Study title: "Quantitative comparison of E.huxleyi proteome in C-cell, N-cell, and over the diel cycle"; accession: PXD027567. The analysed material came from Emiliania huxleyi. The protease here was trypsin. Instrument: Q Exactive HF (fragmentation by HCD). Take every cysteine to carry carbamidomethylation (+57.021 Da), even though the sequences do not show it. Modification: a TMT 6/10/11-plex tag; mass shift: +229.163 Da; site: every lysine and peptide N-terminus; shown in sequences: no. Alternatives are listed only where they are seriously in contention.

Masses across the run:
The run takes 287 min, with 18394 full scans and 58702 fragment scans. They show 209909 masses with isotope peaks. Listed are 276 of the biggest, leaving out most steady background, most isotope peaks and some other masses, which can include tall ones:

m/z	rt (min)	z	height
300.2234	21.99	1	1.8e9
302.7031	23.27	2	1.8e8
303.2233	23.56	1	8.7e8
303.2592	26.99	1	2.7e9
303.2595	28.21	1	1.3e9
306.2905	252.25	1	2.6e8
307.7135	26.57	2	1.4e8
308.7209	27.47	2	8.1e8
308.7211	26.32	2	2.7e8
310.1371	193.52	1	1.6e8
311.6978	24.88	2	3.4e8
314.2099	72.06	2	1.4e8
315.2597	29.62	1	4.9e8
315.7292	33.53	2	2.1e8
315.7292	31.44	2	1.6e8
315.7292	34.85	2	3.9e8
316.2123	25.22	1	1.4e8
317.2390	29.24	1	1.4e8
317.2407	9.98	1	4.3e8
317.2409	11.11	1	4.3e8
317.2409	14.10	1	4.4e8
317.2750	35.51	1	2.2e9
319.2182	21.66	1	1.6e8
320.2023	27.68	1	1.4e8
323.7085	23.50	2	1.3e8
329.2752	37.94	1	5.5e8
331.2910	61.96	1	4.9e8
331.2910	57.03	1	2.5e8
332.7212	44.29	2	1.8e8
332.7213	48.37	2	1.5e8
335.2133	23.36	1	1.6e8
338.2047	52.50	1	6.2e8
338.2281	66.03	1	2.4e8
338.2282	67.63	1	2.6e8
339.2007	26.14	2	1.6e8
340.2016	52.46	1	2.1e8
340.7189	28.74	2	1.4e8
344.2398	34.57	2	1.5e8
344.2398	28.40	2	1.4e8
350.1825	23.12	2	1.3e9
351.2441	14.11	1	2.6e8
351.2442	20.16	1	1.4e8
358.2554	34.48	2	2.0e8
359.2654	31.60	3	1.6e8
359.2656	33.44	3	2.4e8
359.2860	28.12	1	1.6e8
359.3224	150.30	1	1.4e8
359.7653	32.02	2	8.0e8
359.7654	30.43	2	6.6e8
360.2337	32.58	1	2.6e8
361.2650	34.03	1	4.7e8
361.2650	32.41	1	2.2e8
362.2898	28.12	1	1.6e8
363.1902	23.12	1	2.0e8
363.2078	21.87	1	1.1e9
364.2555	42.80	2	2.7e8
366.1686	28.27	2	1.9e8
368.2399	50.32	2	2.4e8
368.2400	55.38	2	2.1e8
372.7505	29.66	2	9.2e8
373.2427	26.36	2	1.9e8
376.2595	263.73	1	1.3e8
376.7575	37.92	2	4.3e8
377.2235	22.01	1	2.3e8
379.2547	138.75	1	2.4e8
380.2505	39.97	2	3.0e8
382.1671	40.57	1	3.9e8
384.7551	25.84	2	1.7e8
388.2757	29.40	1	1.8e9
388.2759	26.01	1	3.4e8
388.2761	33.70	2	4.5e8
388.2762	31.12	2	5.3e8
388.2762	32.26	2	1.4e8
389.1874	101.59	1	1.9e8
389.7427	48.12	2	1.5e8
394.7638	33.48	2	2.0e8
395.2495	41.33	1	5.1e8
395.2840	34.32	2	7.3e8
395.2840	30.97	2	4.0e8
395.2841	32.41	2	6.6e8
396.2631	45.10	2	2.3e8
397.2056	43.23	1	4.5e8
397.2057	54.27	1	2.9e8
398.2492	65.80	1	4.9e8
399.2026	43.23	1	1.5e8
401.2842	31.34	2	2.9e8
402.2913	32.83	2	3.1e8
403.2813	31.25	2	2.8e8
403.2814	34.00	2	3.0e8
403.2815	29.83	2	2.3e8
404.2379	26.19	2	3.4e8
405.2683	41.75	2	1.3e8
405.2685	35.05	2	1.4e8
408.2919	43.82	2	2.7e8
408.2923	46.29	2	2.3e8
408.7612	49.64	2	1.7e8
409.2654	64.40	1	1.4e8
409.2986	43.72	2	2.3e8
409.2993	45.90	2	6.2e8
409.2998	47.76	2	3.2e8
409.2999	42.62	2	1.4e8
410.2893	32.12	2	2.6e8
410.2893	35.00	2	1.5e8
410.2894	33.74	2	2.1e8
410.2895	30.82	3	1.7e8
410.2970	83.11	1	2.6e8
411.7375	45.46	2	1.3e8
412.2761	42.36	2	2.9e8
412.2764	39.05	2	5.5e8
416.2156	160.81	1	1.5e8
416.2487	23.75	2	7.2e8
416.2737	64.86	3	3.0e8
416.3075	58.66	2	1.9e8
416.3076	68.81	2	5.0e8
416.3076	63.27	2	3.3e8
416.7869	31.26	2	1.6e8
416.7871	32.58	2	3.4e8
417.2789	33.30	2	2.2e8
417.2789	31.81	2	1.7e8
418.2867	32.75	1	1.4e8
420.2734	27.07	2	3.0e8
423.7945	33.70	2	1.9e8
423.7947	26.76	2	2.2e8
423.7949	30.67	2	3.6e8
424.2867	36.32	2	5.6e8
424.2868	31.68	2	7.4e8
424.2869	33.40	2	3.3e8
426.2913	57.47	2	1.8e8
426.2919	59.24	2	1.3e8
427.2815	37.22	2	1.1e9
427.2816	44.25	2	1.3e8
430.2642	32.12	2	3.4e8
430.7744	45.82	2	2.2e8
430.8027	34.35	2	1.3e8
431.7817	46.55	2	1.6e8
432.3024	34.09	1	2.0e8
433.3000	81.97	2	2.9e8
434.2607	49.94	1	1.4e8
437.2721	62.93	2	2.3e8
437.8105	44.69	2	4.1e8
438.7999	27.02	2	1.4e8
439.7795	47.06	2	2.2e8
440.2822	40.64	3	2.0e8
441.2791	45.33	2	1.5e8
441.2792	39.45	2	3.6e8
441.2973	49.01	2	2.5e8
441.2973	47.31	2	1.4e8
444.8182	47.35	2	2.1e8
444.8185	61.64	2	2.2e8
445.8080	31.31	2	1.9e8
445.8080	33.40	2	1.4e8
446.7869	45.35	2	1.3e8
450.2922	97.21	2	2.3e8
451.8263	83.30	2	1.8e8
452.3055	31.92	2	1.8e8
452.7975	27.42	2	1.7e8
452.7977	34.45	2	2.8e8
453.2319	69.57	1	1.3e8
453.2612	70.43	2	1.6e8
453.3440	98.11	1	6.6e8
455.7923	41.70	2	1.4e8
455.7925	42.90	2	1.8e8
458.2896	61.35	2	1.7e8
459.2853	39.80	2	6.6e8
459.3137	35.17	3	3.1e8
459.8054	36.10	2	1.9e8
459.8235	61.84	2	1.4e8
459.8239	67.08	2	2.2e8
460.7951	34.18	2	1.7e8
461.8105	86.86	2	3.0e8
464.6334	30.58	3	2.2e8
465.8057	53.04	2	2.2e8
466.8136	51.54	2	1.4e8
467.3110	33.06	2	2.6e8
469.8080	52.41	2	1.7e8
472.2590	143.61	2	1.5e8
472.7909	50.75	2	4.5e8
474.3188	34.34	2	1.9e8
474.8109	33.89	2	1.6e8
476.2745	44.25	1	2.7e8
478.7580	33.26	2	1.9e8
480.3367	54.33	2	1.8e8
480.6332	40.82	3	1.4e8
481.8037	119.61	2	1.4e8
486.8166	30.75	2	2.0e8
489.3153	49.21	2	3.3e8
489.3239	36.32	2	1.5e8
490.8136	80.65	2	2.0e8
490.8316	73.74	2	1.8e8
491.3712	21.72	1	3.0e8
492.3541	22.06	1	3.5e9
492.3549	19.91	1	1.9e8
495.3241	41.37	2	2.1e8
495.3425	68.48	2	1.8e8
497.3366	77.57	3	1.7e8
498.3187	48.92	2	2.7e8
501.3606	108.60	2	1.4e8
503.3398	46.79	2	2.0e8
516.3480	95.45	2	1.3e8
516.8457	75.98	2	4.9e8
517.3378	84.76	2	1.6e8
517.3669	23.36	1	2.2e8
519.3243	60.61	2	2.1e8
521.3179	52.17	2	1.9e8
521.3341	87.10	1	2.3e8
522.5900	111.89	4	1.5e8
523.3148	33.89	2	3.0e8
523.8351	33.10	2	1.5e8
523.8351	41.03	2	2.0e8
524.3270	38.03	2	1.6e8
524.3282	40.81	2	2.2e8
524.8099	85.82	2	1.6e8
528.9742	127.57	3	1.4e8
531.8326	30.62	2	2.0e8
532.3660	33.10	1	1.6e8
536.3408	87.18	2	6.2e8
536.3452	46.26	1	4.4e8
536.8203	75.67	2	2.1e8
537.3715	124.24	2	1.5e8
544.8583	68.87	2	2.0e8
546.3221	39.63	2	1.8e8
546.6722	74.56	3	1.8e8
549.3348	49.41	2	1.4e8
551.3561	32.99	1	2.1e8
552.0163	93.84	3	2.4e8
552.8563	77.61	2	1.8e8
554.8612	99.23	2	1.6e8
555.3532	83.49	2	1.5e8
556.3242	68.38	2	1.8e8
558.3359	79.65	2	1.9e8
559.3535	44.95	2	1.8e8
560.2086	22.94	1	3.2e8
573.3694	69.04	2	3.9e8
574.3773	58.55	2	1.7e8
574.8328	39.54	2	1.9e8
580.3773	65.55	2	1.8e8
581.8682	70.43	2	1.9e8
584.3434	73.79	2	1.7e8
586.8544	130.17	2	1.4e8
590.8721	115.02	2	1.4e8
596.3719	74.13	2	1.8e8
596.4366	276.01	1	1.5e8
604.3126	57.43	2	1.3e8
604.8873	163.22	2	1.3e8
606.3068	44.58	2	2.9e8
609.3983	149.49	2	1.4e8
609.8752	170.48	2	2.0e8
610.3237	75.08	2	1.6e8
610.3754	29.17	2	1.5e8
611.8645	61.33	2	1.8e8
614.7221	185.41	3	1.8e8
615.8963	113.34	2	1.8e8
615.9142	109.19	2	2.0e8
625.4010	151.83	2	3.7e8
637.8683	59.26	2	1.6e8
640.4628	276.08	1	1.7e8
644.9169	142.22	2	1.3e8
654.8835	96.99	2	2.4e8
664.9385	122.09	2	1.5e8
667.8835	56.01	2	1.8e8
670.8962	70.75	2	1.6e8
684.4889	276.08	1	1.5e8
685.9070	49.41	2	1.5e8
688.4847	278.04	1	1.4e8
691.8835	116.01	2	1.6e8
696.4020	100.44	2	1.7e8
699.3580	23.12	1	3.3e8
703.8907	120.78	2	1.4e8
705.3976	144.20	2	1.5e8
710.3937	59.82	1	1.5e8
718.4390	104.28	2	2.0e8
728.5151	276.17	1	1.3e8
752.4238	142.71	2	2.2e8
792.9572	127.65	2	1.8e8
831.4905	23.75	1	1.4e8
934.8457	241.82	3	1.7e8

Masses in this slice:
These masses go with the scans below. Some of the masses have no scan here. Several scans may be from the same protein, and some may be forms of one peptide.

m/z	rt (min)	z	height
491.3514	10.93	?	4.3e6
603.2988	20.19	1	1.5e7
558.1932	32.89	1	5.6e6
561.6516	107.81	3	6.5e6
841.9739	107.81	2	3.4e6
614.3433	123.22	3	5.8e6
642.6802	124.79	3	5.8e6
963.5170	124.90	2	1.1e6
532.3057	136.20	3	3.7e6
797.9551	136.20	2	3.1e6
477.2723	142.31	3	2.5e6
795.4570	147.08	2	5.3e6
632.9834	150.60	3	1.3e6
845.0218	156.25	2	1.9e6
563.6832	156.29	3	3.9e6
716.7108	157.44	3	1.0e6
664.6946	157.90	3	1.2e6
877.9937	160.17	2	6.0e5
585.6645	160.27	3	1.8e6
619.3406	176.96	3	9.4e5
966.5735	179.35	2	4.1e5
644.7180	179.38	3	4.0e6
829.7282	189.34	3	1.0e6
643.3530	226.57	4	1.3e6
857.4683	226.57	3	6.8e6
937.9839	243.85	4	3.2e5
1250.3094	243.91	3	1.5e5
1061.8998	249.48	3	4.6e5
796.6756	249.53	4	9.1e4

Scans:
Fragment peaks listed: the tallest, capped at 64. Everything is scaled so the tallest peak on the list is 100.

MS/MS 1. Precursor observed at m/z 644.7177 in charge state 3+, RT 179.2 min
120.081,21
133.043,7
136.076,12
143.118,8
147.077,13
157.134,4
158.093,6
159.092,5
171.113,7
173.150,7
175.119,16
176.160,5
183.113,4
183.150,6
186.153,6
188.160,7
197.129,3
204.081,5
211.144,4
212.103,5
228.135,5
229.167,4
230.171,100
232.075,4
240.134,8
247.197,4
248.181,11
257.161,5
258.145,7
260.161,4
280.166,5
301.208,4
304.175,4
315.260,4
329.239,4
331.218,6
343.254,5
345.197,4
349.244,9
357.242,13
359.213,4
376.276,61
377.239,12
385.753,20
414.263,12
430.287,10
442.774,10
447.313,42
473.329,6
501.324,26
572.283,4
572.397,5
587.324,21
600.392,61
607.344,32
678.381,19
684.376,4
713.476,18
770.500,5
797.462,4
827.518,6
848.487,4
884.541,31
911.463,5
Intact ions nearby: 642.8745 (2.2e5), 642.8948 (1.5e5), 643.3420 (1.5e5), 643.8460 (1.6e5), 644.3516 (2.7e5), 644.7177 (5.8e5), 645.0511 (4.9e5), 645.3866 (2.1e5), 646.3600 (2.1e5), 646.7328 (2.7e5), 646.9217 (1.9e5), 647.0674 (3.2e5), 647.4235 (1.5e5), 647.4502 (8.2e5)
Marked peaks:
mz,ion
133.043,Imm-C(cam)
143.118,VA-CO internal
171.113,VA internal
204.081,AC-CO internal
228.135,IGG internal
230.171,cleaved tag
232.075,AC internal
240.134,GLS-H2O internal
258.145,GLS internal
304.175,y3++
331.218,b1
376.276,y1
430.287,b2
447.313,y2
473.329,a3
501.324,b3
572.397,a4
600.392,b4
607.344,y3
678.381,y4
713.476,b5
770.500,b6
827.518,b7
848.487,y6
884.541,b8
Rank 1: TVAVIGGGLSGLACAK (99%)
Protein: Amine oxidase (EHUX00137_LOCUS34661, A0A7S3WW15)

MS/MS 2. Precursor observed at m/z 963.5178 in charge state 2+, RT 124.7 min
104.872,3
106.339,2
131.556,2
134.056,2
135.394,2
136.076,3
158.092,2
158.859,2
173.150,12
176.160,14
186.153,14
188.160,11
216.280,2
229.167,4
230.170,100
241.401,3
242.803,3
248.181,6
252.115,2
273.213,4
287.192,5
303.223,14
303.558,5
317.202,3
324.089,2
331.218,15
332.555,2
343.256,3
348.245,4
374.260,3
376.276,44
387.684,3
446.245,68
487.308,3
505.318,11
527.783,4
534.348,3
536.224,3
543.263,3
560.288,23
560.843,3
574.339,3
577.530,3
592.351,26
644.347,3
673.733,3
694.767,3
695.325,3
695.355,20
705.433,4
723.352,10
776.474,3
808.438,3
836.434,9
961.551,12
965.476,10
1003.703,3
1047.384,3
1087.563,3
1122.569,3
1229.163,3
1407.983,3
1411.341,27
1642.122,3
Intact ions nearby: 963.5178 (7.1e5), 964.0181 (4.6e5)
Marked peaks:
mz,ion
136.076,Imm-Y
230.170,cleaved tag
303.223,a1
331.218,b1
376.276,y1
446.245,b2
487.308,y2-H2O
505.318,y2
543.263,b3-NH3
560.288,b3
574.339,y3-H2O
592.351,y3
695.355,a4
705.433,y4
723.352,b4
776.474,y5
808.438,a5
836.434,b5
961.551,y7
965.476,b6
Rank 1: TDNYLEGQALSEK (99%)
Protein: Amine oxidase (EHUX00137_LOCUS34661, A0A7S3WW15)

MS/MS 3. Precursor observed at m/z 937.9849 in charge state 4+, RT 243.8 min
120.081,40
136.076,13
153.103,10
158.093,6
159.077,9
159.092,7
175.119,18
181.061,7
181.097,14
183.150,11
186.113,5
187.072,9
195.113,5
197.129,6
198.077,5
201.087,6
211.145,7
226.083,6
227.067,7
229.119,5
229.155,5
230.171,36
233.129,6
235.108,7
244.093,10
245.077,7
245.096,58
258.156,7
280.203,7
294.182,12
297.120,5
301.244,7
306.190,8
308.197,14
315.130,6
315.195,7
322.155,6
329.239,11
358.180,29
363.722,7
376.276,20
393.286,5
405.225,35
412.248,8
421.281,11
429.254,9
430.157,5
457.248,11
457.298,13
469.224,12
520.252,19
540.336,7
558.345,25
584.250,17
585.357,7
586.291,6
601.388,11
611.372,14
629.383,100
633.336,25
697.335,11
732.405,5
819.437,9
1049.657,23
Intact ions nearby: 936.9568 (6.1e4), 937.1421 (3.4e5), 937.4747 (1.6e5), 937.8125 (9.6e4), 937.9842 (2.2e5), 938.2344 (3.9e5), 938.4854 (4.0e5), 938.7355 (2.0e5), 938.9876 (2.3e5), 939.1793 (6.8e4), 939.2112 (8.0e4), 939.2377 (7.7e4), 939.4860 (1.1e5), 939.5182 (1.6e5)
Marked peaks:
mz,ion
120.081,Imm-F
158.093,y1-NH3
175.119,y1
230.171,cleaved tag
258.156,y2-CH4SO
297.120,EGQ-H2O internal
301.244,a1
308.197,PPL internal
315.130,EGQ internal
322.155,y2
329.239,b1
358.180,LPM(ox) internal
405.225,y3-CH4SO
421.281,PPLL internal
430.157,EGQD internal
457.248,PM(ox)LV internal
457.298,b2
469.224,y3
520.252,y4-CH4SO
540.336,b3-H2O
558.345,b3
584.250,y4
586.291,PM(ox)LVE internal
601.388,a4
611.372,b4-H2O
629.383,b4
633.336,y5-CH4SO
697.335,y5
732.405,y6-CH4SO
819.437,y7-CH4SO
1049.657,b8
Rank 1: VQTAPPLLPM(ox)LVEGQDFIDAQDELSVLDFM(ox)R (90%)
Protein: Amine oxidase (EHUX00137_LOCUS34661, A0A7S3WW15)

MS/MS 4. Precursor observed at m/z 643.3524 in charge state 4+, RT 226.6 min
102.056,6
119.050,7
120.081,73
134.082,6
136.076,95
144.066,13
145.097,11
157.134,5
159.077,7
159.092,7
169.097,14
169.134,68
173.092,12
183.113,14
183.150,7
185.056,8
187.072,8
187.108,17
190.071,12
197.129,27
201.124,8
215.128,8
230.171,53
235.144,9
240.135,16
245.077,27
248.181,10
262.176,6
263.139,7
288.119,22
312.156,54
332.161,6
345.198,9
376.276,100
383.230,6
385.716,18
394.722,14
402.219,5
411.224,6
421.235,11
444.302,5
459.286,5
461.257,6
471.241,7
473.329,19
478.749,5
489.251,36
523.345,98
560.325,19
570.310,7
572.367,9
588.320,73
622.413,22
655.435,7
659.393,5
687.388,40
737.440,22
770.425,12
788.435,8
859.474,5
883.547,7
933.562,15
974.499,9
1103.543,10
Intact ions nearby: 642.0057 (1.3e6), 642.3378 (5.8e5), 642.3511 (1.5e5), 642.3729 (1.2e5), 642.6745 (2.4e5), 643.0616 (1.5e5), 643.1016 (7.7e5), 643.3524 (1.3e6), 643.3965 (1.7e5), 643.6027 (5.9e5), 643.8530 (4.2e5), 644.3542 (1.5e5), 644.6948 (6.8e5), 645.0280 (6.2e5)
Marked peaks:
mz,ion
102.056,Imm-E
120.081,Imm-F
136.076,Imm-Y
145.097,TA-CO internal
159.077,SA internal
169.097,SV-H2O internal
169.134,PV-CO internal
173.092,TA internal
183.113,VT-H2O internal
187.072,AD internal
187.108,SV internal
197.129,PV internal
201.124,VT internal
230.171,cleaved tag
235.144,YV-CO internal
245.077,DE internal
262.176,y2++
263.139,YV internal
288.119,TAD internal
312.156,PVD internal
345.198,b1
376.276,y1
402.219,b2
411.224,PVDV internal
461.257,a3
471.241,b3-H2O
489.251,b3
523.345,y2
560.325,a4
570.310,b4-H2O
588.320,b4
622.413,y3
659.393,a5
687.388,b5
737.440,y4
770.425,b6-H2O
788.435,b6
859.474,b7
933.562,y6
974.499,b8
1103.543,b9
Rank 1: DGSVVTADEYVSALPVDVFK selected as M+1 (99%)
Protein: Amine oxidase (EHUX00137_LOCUS34661, A0A7S3WW15)

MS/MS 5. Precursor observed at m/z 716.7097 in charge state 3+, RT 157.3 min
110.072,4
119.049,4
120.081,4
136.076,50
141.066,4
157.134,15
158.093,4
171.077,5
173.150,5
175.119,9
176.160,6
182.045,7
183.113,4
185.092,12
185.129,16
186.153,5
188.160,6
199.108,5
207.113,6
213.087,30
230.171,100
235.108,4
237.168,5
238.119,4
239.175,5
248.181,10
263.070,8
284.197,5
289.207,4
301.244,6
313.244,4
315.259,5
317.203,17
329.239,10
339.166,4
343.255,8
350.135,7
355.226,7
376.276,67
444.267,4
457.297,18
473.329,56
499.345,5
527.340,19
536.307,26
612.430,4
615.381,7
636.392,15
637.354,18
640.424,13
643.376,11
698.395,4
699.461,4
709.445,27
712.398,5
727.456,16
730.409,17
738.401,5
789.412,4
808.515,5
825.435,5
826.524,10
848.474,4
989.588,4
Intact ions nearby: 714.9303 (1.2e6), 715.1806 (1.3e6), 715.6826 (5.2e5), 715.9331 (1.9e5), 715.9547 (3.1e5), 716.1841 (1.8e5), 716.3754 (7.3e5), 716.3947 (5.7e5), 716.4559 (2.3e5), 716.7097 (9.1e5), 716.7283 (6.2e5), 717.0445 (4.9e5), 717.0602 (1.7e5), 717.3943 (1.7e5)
Marked peaks:
mz,ion
136.076,Imm-Y
230.171,cleaved tag
289.207,a1
317.203,b1
350.135,YAD internal
376.276,y1
499.345,a3
527.340,b3
536.307,y2
612.430,a4
637.354,y3
640.424,b4
699.461,a5
709.445,b5-H2O
727.456,b5
738.401,y4
808.515,b6-H2O
825.435,y5
826.524,b6
989.588,b7
Rank 1: SPLLSVYADM(ox)STTCK selected as M+1 (99%)
Protein: Amine oxidase (EHUX00137_LOCUS34661, A0A7S3WW15)

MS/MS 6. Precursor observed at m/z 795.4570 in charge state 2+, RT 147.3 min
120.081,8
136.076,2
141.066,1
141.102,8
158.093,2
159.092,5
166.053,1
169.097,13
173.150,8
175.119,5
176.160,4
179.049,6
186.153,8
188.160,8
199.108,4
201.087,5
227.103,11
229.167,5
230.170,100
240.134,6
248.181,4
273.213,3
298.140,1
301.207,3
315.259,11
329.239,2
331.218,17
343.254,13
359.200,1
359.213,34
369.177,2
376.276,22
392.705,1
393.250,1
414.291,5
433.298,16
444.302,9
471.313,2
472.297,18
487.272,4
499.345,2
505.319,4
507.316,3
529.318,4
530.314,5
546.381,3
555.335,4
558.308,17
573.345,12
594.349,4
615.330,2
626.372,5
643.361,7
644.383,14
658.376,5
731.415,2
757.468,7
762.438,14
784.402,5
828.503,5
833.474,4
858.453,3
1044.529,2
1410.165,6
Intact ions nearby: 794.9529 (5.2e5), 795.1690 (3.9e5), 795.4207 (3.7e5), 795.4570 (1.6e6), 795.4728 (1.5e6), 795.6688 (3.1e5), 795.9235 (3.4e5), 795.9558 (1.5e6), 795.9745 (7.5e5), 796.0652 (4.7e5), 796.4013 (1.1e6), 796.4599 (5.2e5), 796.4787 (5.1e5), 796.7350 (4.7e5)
Marked peaks:
mz,ion
159.092,Imm-W
230.170,cleaved tag
315.259,a1
343.254,b1
376.276,y1
414.291,b2
433.298,y2
471.313,b3
546.381,y3
615.330,y10-H2O++
643.361,b5
858.453,b7
1044.529,b8
Rank 1: LAGGDTNWIGK (99%)
Protein: Amine oxidase (EHUX00137_LOCUS34661, A0A7S3WW15)

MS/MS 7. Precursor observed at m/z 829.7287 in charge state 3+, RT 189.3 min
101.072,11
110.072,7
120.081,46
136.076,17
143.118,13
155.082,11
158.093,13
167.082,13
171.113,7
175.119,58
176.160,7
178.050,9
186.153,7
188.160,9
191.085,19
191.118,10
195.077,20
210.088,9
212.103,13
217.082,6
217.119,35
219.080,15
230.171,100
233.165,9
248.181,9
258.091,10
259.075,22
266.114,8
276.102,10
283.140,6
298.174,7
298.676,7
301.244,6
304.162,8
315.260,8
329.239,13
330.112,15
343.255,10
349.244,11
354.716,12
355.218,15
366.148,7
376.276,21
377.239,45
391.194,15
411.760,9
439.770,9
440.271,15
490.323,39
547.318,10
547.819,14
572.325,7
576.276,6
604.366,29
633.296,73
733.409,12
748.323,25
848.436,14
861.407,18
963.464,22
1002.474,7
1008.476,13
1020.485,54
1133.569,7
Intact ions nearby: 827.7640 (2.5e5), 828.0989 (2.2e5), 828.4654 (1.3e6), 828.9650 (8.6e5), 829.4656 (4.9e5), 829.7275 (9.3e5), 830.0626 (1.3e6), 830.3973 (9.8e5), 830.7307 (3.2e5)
Marked peaks:
mz,ion
101.072,Imm-Q
120.081,Imm-F
143.118,GL-CO internal
158.093,y1-NH3
171.113,GL internal
175.119,y1
191.085,M(ox)A-CO internal
217.082,SE internal
219.080,M(ox)A internal
230.171,cleaved tag
276.102,QM(ox) internal
304.162,y2
349.244,a1
366.148,y7-NH3++
377.239,b1
391.194,y3
490.323,b2
576.276,y5
604.366,b3
633.296,y6
733.409,b4
748.323,y7
848.436,b5
861.407,y8
963.464,b6
1002.474,b7-H2O
1008.476,y9
1020.485,b7
1133.569,b8
Rank 1: FLNEDDGLQM(ox)AFIDGGQSER (99%)
Protein: Amine oxidase (EHUX00137_LOCUS34661, A0A7S3WW15)

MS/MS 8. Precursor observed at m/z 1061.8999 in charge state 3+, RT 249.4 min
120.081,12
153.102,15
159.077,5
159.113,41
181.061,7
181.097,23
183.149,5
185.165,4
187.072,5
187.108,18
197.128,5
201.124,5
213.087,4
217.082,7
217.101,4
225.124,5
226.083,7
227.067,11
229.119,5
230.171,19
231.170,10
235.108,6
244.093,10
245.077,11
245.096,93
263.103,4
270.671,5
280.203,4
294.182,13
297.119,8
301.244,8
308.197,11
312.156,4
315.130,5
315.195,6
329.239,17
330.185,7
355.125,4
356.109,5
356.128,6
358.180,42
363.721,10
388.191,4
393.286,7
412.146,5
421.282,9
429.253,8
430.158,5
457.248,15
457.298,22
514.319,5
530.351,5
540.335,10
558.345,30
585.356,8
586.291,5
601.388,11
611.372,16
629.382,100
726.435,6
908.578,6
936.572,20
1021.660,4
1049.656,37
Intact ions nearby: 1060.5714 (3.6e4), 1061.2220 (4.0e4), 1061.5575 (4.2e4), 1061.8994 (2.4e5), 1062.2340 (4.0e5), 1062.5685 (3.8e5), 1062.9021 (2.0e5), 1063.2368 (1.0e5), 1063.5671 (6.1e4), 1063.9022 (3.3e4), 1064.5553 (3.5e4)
Against scan 3, the neutral mass is about 565.23 Da lighter. Shared peaks include that scan's b1, b2, b3, b4 and b8.
Marked peaks:
mz,ion
120.081,Imm-F
230.171,cleaved tag
231.170,y2
297.119,EGQ-H2O internal
301.244,a1
308.197,PPL internal
315.130,EGQ internal
329.239,b1
358.180,LPM(ox) internal
421.282,PPLL internal
430.158,EGQD internal
457.248,PM(ox)LV internal
457.298,b2
530.351,a3
540.335,b3-H2O
558.345,b3
586.291,PM(ox)LVE internal
601.388,a4
611.372,b4-H2O
629.382,b4
726.435,b5
908.578,a7
936.572,b7
1021.660,a8
1049.656,b8
Rank 1: VQTAPPLLPM(ox)LVEGQDFIDAQDELSVL (90%)
Protein: Amine oxidase (EHUX00137_LOCUS34661, A0A7S3WW15)

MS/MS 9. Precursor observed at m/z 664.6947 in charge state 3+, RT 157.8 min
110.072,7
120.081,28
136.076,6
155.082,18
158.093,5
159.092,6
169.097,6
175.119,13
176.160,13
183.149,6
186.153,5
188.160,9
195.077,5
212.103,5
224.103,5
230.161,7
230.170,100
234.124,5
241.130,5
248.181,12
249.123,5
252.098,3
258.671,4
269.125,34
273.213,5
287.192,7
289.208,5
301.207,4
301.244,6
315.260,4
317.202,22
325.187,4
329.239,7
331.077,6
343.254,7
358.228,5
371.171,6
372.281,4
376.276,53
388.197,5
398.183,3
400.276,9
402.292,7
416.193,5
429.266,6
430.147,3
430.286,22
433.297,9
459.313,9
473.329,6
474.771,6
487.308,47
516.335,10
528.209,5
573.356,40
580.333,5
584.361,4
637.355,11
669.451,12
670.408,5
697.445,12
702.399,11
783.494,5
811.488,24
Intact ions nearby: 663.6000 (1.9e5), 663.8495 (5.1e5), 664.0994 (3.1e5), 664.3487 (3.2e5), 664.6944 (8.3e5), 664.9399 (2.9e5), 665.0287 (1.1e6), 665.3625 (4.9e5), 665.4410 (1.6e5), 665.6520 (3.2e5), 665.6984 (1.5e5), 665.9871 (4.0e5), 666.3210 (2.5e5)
Marked peaks:
mz,ion
120.081,Imm-F
230.170,cleaved tag
269.125,NPG internal
289.208,a1
317.202,b1
325.187,PLN internal
376.276,y1
402.292,a2
416.193,PGNF internal
430.286,b2
459.313,a3
487.308,b3
516.335,y3-CH4SO
573.356,y4-CH4SO
580.333,y3
584.361,b4
637.355,y4
669.451,a5
697.445,b5
702.399,y5-CH4SO
783.494,a6
811.488,b6
Rank 1: SLGPLNPGNFEGGM(ox)K (99%)
Protein: Uncharacterized protein (EMIHUDRAFT_457412, R1EZ28)

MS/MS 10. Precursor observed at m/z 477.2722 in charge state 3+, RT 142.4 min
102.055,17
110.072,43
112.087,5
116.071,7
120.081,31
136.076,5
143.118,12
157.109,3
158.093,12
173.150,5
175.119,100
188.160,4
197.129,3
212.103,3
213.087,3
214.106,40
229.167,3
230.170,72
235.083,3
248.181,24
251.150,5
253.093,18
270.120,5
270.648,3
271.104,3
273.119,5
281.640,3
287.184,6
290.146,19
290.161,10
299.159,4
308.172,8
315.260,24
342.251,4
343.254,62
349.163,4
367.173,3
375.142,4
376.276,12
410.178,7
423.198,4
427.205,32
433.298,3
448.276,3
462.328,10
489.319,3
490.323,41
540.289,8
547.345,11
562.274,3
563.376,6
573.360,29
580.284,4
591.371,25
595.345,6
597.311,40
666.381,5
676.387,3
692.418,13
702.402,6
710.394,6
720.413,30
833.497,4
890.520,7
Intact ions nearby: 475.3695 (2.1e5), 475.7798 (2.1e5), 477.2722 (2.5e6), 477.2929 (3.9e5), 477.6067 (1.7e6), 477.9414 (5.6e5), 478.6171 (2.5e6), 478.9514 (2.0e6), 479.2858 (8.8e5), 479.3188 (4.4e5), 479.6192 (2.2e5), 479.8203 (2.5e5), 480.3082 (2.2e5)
Marked peaks:
mz,ion
102.055,Imm-E
110.072,Imm-H
112.087,Imm-R-NH3
120.081,Imm-F
157.109,y1-H2O
158.093,y1-NH3
175.119,y1
214.106,y3++
230.170,cleaved tag
251.150,IH internal
253.093,HD internal
270.648,y4++
273.119,y2-NH3
290.146,y2
299.159,y5++
308.172,GIH internal
315.260,a1
343.254,b1
410.178,y3-NH3
423.198,GIHD internal
427.205,y3
462.328,a2
490.323,b2
540.289,y4
563.376,a3
573.360,b3-H2O
580.284,y5-NH3
591.371,b3
597.311,y5
692.418,a4
702.402,b4-H2O
710.394,y6
720.413,b4
833.497,b5
890.520,b6
Rank 1: LFTELGIHDR (99%)
Protein: Amine oxidase (EHUX00137_LOCUS34661, A0A7S3WW15)

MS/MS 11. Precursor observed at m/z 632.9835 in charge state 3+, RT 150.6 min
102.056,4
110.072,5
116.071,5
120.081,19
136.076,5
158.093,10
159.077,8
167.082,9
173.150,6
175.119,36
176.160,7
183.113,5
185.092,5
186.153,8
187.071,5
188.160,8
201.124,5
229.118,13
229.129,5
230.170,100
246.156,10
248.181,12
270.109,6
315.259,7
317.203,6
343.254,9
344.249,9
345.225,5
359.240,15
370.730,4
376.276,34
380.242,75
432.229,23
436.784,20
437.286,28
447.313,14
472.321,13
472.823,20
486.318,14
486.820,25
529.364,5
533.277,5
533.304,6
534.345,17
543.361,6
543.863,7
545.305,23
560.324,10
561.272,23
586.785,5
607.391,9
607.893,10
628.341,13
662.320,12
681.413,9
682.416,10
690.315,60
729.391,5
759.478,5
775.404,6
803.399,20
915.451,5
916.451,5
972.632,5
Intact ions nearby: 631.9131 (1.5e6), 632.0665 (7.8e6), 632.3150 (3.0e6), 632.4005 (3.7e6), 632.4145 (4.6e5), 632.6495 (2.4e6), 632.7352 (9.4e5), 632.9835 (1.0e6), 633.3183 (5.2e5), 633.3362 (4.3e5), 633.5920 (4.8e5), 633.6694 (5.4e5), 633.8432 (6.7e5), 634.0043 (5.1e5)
Marked peaks:
mz,ion
102.056,Imm-E
158.093,y1-NH3
175.119,y1
229.129,y2-NH3
230.170,cleaved tag
246.156,y2
317.203,b1
359.240,y3
432.229,b2
533.277,a3
545.305,y5
561.272,b3
628.341,y6-CH4SO
662.320,a4
690.315,b4
729.391,y7-CH4SO
775.404,a5
803.399,b5
915.451,y9-CH4SO
916.451,y9-CH4SO M+1
Rank 1: SDEEIIDATM(ox)GELAR selected as M+2 (99%)
Protein: Amine oxidase (EHUX00137_LOCUS34661, A0A7S3WW15)

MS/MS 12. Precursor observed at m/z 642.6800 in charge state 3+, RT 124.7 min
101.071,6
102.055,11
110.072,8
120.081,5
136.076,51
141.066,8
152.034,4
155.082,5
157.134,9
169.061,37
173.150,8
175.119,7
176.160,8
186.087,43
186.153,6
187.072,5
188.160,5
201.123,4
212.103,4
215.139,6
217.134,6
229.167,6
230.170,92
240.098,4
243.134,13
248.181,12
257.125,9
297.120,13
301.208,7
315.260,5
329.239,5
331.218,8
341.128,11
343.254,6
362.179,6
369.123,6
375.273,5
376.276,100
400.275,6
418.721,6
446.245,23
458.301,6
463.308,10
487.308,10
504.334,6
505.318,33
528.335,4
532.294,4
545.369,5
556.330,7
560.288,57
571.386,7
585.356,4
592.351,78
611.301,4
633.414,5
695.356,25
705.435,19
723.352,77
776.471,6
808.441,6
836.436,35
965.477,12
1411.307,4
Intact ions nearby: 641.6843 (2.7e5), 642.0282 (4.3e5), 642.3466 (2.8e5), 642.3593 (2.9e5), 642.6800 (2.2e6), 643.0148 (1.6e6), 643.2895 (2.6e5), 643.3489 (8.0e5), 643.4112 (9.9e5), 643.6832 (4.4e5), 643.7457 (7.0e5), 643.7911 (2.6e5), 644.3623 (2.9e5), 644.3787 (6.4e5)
The same neutral mass as scan 2, in a different charge state and at about the same time. The peaks in common include scan 2's b4, b5, b6, y1, y2, y3, y4 and y5.
Marked peaks:
mz,ion
101.071,Imm-Q
102.055,Imm-E
136.076,Imm-Y
169.061,EG-H2O internal
186.087,GQ internal
187.072,EG internal
201.123,LS internal
215.139,LE-CO internal
230.170,cleaved tag
243.134,LE internal
257.125,GQA internal
331.218,b1
376.276,y1
446.245,b2
487.308,y2-H2O
505.318,y2
532.294,a3
560.288,b3
592.351,y3
695.356,a4
705.435,y4
723.352,b4
776.471,y5
808.441,a5
836.436,b5
965.477,b6
Rank 1: TDNYLEGQALSEK (99%)
Protein: Amine oxidase (EHUX00137_LOCUS34661, A0A7S3WW15)

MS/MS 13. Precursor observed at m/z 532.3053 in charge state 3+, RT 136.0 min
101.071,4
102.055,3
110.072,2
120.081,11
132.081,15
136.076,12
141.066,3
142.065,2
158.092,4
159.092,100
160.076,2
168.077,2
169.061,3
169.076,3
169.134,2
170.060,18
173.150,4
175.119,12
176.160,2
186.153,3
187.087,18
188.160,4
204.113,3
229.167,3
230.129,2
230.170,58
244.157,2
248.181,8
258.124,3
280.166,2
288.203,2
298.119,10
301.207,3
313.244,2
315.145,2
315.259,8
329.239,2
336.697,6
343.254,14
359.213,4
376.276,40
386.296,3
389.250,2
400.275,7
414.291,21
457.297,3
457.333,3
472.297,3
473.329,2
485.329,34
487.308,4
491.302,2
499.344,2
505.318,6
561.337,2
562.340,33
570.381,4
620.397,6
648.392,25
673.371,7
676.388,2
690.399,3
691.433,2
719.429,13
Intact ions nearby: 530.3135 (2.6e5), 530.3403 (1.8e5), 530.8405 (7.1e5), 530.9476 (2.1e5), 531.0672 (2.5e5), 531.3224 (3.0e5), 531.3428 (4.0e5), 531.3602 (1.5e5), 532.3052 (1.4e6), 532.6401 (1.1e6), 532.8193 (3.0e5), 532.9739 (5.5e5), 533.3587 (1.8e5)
Marked peaks:
mz,ion
101.071,Imm-Q
102.055,Imm-E
136.076,Imm-Y
159.092,Imm-W
230.129,AW-CO internal
230.170,cleaved tag
244.157,y2-H2O++
258.124,AW internal
315.145,WQ internal
315.259,a1
336.697,y4-H2O++
343.254,b1
376.276,y1
386.296,a2
414.291,b2
457.333,a3
485.329,b3
487.308,y2-H2O
505.318,y2
562.340,y3
620.397,a4
648.392,b4
673.371,y4-NH3
690.399,y4
691.433,a5
719.429,b5
Rank 1: IAAYAWQGEK (99%)
Protein: Amine oxidase (EHUX00137_LOCUS34661, A0A7S3WW15)

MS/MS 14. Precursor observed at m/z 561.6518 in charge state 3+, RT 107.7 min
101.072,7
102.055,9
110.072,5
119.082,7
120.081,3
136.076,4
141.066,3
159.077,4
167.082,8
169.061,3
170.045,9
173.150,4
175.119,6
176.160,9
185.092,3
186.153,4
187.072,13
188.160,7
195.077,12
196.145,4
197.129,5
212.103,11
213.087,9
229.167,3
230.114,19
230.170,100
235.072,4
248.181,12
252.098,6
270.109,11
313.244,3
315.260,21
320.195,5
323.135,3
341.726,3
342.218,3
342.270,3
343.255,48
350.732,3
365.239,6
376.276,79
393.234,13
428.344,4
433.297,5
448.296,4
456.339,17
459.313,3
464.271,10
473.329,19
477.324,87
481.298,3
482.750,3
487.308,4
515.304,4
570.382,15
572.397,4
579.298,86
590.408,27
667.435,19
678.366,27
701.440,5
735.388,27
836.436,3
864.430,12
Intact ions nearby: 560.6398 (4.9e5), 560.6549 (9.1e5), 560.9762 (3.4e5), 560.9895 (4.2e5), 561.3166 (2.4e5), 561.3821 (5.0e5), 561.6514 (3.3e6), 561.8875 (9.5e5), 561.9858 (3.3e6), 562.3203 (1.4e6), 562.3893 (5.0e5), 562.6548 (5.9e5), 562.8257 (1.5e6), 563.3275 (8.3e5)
Marked peaks:
mz,ion
101.072,Imm-Q
102.055,Imm-E
136.076,Imm-Y
159.077,AD-CO internal
187.072,AD internal
212.103,TQ-H2O internal
230.114,TQ internal
230.170,cleaved tag
350.732,y4-H2O++
365.239,a1
376.276,y1
393.234,b1
459.313,y2-H2O
464.271,b2
477.324,y2
572.397,y3-H2O
579.298,b3
590.408,y3
678.366,b4
701.440,y4-NH3
735.388,b5
836.436,a6
864.430,b6
Rank 1: YADVGETQLTK (99%)
Protein: Uncharacterized protein (EMIHUDRAFT_457412, R1EZ28)

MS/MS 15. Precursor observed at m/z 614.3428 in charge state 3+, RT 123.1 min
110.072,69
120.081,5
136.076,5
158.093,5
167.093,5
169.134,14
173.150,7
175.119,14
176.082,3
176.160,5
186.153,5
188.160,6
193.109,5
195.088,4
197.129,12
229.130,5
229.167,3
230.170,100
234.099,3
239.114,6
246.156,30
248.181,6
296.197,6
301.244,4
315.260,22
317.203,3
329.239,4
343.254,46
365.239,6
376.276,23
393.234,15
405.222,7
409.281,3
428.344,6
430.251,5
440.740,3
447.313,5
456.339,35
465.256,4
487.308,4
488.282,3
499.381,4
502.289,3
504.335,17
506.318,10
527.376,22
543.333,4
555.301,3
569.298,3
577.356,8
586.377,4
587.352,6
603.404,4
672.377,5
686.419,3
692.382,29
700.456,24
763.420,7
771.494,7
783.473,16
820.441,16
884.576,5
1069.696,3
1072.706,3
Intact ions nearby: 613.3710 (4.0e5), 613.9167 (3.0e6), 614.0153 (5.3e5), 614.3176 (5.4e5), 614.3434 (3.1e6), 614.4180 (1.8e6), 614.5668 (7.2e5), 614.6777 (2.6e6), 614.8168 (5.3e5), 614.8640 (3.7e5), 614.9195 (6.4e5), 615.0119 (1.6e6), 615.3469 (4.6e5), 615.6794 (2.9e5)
Marked peaks:
mz,ion
110.072,Imm-H
136.076,Imm-Y
158.093,y1-NH3
175.119,y1
229.130,y2-NH3
230.170,cleaved tag
246.156,y2
296.197,PVV internal
365.239,a1
393.234,b1
409.281,PVVL internal
488.282,y4
502.289,y9-H2O++
506.318,b2
569.298,b9-H2O++
577.356,b3
587.352,y5
686.419,y6
692.382,b4
763.420,b5
783.473,y7
820.441,b6
Rank 1: YLADAGHTPVVLEAR (99%)
Protein: Amine oxidase (EHUX00137_LOCUS34661, A0A7S3WW15)

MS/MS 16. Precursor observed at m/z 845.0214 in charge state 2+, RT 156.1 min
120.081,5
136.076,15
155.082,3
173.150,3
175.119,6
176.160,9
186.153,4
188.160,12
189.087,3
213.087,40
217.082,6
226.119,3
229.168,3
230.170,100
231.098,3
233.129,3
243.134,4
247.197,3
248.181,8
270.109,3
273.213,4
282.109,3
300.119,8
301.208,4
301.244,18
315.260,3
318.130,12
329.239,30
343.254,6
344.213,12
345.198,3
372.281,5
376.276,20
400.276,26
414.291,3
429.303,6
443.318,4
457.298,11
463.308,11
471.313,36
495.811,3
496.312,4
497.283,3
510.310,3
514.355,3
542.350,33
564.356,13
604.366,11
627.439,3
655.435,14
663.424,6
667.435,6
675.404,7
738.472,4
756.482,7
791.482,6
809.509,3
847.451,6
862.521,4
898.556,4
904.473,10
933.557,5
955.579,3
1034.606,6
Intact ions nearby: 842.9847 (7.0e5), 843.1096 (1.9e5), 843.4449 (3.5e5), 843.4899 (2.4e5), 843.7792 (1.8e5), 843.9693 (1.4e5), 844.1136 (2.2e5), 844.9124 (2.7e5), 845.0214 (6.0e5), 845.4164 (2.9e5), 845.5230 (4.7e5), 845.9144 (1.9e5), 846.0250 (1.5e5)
Marked peaks:
mz,ion
189.087,TS internal
230.170,cleaved tag
301.244,a1
329.239,b1
372.281,a2
376.276,y1
400.276,b2
443.318,a3
463.308,y2
471.313,b3
514.355,a4
542.350,b4
564.356,y3
627.439,a5
655.435,b5
663.424,y4
738.472,b6-H2O
756.482,b6
791.482,y6
809.509,b7-H2O
862.521,y7
898.556,b8
933.557,y8
955.579,b9
1034.606,y9
Rank 1: VAAAITAAGAVTSK (99%)
Protein: Uncharacterized protein (EMIHUDRAFT_457412, R1EZ28)

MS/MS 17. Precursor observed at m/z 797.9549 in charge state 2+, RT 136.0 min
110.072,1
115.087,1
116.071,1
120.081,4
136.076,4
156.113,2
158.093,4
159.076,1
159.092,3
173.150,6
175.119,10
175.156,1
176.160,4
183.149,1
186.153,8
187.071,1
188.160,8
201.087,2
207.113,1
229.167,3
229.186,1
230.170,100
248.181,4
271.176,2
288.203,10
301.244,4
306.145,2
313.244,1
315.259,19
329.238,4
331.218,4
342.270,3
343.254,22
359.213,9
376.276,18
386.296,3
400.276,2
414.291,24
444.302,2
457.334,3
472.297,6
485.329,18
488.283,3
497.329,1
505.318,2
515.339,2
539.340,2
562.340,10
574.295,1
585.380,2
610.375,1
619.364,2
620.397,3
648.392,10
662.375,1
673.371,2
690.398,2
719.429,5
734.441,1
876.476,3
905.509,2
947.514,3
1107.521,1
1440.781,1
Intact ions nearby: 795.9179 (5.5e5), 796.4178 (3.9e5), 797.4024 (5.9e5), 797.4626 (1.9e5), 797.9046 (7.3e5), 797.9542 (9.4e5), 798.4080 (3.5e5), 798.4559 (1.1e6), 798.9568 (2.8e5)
Same neutral mass as scan 13, at another charge and at about the same time. Shared peaks include scan 13's b2, b3, b4, b5, y1, y2, y3 and y4.
Marked peaks:
mz,ion
136.076,Imm-Y
159.092,Imm-W
230.170,cleaved tag
306.145,AAY internal
315.259,a1
343.254,b1
376.276,y1
386.296,a2
414.291,b2
457.334,a3
485.329,b3
505.318,y2
562.340,y3
620.397,a4
648.392,b4
673.371,y4-NH3
690.398,y4
719.429,b5
876.476,y5
905.509,b6
947.514,y6
Rank 1: IAAYAWQGEK (99%)
Protein: Amine oxidase (EHUX00137_LOCUS34661, A0A7S3WW15)

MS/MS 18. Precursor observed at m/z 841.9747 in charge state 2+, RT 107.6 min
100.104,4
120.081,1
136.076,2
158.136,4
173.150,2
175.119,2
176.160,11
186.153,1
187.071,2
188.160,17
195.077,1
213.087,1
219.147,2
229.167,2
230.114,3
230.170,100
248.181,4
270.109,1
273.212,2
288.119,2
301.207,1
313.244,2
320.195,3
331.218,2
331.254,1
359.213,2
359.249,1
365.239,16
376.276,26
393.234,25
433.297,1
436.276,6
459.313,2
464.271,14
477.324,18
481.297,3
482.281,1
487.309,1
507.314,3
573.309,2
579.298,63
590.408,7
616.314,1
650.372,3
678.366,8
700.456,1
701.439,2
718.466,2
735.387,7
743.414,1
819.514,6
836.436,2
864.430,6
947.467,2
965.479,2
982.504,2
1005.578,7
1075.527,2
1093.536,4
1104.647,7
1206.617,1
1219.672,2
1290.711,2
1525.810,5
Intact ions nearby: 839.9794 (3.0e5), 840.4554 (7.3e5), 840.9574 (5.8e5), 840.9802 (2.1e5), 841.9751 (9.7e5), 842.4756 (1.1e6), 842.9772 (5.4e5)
Same neutral mass as scan 14, in a different charge state and at about the same time. Shared peaks include scan 14's b2, b3, b4, b5, b6, y1, y2 and y3.
Marked peaks:
mz,ion
136.076,Imm-Y
187.071,AD internal
230.114,TQ internal
230.170,cleaved tag
270.109,GET-H2O internal
288.119,GET internal
359.249,y1-NH3
365.239,a1
376.276,y1
393.234,b1
436.276,a2
459.313,y2-H2O
464.271,b2
477.324,y2
579.298,b3
590.408,y3
650.372,a4
678.366,b4
700.456,y4-H2O
701.439,y4-NH3
718.466,y4
735.387,b5
819.514,y5
836.436,a6
864.430,b6
947.467,b7-H2O
965.479,b7
1005.578,y7
1075.527,b8-H2O
1093.536,b8
1104.647,y8
1206.617,b9
1219.672,y9
1290.711,y10
Rank 1: YADVGETQLTK (99%)
Protein: Uncharacterized protein (EMIHUDRAFT_457412, R1EZ28)

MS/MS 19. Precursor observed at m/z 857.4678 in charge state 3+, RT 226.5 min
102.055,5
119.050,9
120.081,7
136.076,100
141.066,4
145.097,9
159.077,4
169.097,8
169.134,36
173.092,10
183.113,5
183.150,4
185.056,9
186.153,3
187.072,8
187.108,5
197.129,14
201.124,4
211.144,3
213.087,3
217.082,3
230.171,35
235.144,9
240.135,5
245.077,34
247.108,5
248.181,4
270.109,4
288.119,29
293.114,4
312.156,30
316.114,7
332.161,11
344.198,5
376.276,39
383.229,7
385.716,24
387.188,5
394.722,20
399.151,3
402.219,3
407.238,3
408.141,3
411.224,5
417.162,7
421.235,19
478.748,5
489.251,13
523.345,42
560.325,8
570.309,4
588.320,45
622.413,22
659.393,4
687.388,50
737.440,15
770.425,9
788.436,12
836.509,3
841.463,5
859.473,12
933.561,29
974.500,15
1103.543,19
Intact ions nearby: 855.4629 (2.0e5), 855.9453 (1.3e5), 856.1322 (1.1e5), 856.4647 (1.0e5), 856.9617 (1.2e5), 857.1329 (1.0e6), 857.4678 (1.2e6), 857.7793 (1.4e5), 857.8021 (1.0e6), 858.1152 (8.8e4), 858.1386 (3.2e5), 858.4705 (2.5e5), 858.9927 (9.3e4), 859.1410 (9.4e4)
Marked peaks:
mz,ion
102.055,Imm-E
120.081,Imm-F
136.076,Imm-Y
141.066,SA-H2O internal
145.097,TA-CO internal
159.077,SA internal
169.097,SV-H2O internal
169.134,PV-CO internal
173.092,TA internal
183.113,VT-H2O internal
183.150,LP-CO internal
187.072,AD internal
187.108,SV internal
197.129,PV internal
201.124,VT internal
211.144,LP internal
217.082,DE-CO internal
230.171,cleaved tag
245.077,DE internal
270.109,TAD-H2O internal
288.119,TAD internal
293.114,EY internal
312.156,PVD internal
316.114,ADE internal
376.276,y1
387.188,VTAD internal
402.219,b2
408.141,DEY internal
411.224,PVDV internal
417.162,TADE internal
489.251,b3
523.345,y2
560.325,a4
570.309,b4-H2O
588.320,b4
622.413,y3
659.393,a5
687.388,b5
737.440,y4
770.425,b6-H2O
788.436,b6
836.509,y5
841.463,b7-H2O
859.473,b7
933.561,y6
974.500,b8
1103.543,b9
Rank 1: DGSVVTADEYVSALPVDVFK selected as M+1 (99%)
Protein: Amine oxidase (EHUX00137_LOCUS34661, A0A7S3WW15)

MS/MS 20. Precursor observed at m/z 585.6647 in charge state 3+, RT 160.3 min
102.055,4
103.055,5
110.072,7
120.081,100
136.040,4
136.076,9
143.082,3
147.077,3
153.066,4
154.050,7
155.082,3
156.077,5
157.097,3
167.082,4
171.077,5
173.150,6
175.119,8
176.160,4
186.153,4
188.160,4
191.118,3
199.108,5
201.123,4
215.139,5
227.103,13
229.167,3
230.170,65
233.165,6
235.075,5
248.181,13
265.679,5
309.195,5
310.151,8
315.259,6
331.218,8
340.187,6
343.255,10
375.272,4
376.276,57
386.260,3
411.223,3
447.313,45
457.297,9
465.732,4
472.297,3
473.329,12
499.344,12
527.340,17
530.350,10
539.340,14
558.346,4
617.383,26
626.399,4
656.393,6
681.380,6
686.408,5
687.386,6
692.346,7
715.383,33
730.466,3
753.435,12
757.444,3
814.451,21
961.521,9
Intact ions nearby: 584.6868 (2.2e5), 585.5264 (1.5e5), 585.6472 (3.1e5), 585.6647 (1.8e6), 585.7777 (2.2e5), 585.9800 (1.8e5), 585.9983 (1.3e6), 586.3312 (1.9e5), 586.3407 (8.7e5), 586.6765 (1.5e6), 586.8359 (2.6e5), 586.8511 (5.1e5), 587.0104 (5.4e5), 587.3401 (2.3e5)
Marked peaks:
mz,ion
102.055,Imm-E
120.081,Imm-F
201.123,IS internal
230.170,cleaved tag
235.075,SM(ox) internal
315.259,a1
343.255,b1
376.276,y1
447.313,y2
457.297,b2
530.350,y3-CH4SO
558.346,a3
617.383,y4-CH4SO
681.380,y4
687.386,a4
715.383,b4
730.466,y5-CH4SO
814.451,b5
961.521,b6
Rank 1: INEEVFISM(ox)AK (99%)
Protein: Amine oxidase (EHUX00137_LOCUS34661, A0A7S3WW15)

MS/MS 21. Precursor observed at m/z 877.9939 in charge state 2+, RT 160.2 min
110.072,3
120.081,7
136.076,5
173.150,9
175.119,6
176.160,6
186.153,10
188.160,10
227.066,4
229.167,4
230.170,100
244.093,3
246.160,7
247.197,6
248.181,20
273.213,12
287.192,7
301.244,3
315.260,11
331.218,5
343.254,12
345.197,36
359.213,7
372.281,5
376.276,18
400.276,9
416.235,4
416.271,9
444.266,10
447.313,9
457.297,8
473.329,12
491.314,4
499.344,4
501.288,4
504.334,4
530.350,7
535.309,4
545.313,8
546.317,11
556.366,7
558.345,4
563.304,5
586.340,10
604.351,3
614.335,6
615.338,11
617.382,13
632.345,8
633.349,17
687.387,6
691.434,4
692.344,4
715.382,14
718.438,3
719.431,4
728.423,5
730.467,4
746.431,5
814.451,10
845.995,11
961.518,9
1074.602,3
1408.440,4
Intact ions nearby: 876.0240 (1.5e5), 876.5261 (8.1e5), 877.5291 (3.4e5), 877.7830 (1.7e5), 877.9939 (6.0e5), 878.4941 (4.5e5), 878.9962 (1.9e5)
The same neutral mass as scan 20, at another charge and at about the same time. Shared peaks include scan 20's b1, b2, b4, b5, b6, y1 and y2.
Marked peaks:
mz,ion
120.081,Imm-F
230.170,cleaved tag
315.260,a1
343.254,b1
376.276,y1
447.313,y2
457.297,b2
530.350,y3-CH4SO
558.345,a3
586.340,b3
617.382,y4-CH4SO
687.387,a4
715.382,b4
730.467,y5-CH4SO
814.451,b5
845.995,precursor-CH4SO++
961.518,b6
1074.602,b7
Rank 1: INEEVFISM(ox)AK (99%)
Protein: Amine oxidase (EHUX00137_LOCUS34661, A0A7S3WW15)

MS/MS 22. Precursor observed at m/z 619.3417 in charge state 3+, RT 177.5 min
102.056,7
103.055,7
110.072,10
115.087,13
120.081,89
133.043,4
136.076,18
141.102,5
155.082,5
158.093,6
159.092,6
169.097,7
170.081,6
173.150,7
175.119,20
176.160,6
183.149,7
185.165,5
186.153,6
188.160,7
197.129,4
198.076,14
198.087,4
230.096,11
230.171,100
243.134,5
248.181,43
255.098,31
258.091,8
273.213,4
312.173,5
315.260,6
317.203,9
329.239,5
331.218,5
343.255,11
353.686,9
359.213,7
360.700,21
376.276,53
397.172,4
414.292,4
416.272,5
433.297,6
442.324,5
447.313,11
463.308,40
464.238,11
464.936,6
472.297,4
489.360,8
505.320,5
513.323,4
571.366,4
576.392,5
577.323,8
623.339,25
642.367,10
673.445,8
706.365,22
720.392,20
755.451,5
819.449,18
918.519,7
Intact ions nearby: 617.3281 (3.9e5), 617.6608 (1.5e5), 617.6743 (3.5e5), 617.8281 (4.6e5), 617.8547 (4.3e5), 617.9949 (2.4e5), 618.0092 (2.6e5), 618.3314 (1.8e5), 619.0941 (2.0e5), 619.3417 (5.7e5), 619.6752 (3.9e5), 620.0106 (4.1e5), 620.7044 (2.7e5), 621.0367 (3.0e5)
Marked peaks:
mz,ion
102.056,Imm-E
120.081,Imm-F
133.043,Imm-C(cam)
230.171,cleaved tag
312.173,y3++
317.203,b1
360.700,y4++
376.276,y1
463.308,y2
464.238,b2
513.323,b3-CH4SO
577.323,b3
623.339,y3
642.367,b4-CH4SO
706.365,b4
720.392,y4
755.451,b5-CH4SO
819.449,b5
918.519,b6
Rank 1: SM(ox)LELVFAPCSK (99%)
Protein: Amine oxidase (EHUX00137_LOCUS34661, A0A7S3WW15)

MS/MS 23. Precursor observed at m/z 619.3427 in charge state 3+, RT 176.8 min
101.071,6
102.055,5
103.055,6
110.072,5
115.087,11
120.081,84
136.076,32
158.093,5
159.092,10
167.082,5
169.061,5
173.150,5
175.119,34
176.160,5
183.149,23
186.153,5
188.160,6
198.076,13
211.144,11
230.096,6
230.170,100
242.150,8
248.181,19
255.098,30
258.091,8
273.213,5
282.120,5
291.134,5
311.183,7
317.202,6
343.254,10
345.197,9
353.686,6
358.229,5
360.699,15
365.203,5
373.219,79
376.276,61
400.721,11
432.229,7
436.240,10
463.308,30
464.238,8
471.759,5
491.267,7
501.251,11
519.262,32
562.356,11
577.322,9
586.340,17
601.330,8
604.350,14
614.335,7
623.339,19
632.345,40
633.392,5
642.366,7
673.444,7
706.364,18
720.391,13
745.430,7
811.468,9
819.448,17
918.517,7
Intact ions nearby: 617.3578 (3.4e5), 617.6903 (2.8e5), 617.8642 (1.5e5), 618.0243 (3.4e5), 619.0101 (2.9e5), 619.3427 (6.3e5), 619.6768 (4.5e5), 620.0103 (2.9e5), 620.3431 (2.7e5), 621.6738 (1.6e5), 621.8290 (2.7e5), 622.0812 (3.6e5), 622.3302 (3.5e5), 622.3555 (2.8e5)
Same precursor as scan 22. Shared peaks include scan 22's b4, b5, b6, y1, y2, y3, y4 and y4++.
Marked peaks:
mz,ion
102.055,Imm-E
120.081,Imm-F
230.170,cleaved tag
317.202,b1
360.699,y4++
376.276,y1
436.240,a2
463.308,y2
464.238,b2
577.322,b3
623.339,y3
642.366,b4-CH4SO
706.364,b4
720.391,y4
819.448,b5
918.517,b6
Rank 1: SM(ox)LELVFAPCSK (99%)
Protein: Amine oxidase (EHUX00137_LOCUS34661, A0A7S3WW15)

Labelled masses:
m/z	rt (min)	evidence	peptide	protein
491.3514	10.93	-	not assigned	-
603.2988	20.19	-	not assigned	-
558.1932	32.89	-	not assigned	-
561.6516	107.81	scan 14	YADVGETQLTK	Uncharacterized protein (R1EZ28)
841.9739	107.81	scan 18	YADVGETQLTK	Uncharacterized protein (R1EZ28)
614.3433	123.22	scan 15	YLADAGHTPVVLEAR	Amine oxidase (A0A7S3WW15)
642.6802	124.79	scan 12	TDNYLEGQALSEK	Amine oxidase (A0A7S3WW15)
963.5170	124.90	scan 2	TDNYLEGQALSEK	Amine oxidase (A0A7S3WW15)
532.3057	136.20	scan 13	IAAYAWQGEK	Amine oxidase (A0A7S3WW15)
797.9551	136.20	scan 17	IAAYAWQGEK	Amine oxidase (A0A7S3WW15)
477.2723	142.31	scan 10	LFTELGIHDR	Amine oxidase (A0A7S3WW15)
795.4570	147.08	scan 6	LAGGDTNWIGK	Amine oxidase (A0A7S3WW15)
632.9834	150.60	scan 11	SDEEIIDATM(ox)GELAR selected as M+2	Amine oxidase (A0A7S3WW15)
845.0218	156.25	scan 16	VAAAITAAGAVTSK	Uncharacterized protein (R1EZ28)
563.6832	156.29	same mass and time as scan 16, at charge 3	VAAAITAAGAVTSK	Uncharacterized protein (R1EZ28)
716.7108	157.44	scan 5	SPLLSVYADM(ox)STTCK selected as M+1	Amine oxidase (A0A7S3WW15)
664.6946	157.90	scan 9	SLGPLNPGNFEGGM(ox)K	Uncharacterized protein (R1EZ28)
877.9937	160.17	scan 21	INEEVFISM(ox)AK	Amine oxidase (A0A7S3WW15)
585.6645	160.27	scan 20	INEEVFISM(ox)AK	Amine oxidase (A0A7S3WW15)
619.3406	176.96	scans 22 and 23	SM(ox)LELVFAPCSK	Amine oxidase (A0A7S3WW15)
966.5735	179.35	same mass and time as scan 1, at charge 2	TVAVIGGGLSGLACAK	Amine oxidase (A0A7S3WW15)
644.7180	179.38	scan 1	TVAVIGGGLSGLACAK	Amine oxidase (A0A7S3WW15)
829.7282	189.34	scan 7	FLNEDDGLQM(ox)AFIDGGQSER	Amine oxidase (A0A7S3WW15)
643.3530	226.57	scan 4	DGSVVTADEYVSALPVDVFK selected as M+1	Amine oxidase (A0A7S3WW15)
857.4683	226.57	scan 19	DGSVVTADEYVSALPVDVFK selected as M+1	Amine oxidase (A0A7S3WW15)
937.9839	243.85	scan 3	VQTAPPLLPM(ox)LVEGQDFIDAQDELSVLDFM(ox)R	Amine oxidase (A0A7S3WW15)
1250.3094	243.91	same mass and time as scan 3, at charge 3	VQTAPPLLPM(ox)LVEGQDFIDAQDELSVLDFM(ox)R	Amine oxidase (A0A7S3WW15)
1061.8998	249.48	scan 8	VQTAPPLLPM(ox)LVEGQDFIDAQDELSVL	Amine oxidase (A0A7S3WW15)
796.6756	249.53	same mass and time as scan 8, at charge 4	VQTAPPLLPM(ox)LVEGQDFIDAQDELSVL	Amine oxidase (A0A7S3WW15)

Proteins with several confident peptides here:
- Scans 1, 2, 3, 4, 5, 6, 7, 8, 10, 11, 12, 13, 15, 17, 19, 20, 21, 22 and 23: 14 peptides of Amine oxidase (EHUX00137_LOCUS34661, A0A7S3WW15). These scans cover residues 57-79, 81-111, 146-155, 206-236, 244-254, 276-295, 335-354, 400-414 and 422-459 of its 626 residues.
- Scans 9, 14, 16 and 18: 3 peptides of Uncharacterized protein (EMIHUDRAFT_457412, R1EZ28). These scans cover residues 30-69 of its 148 residues.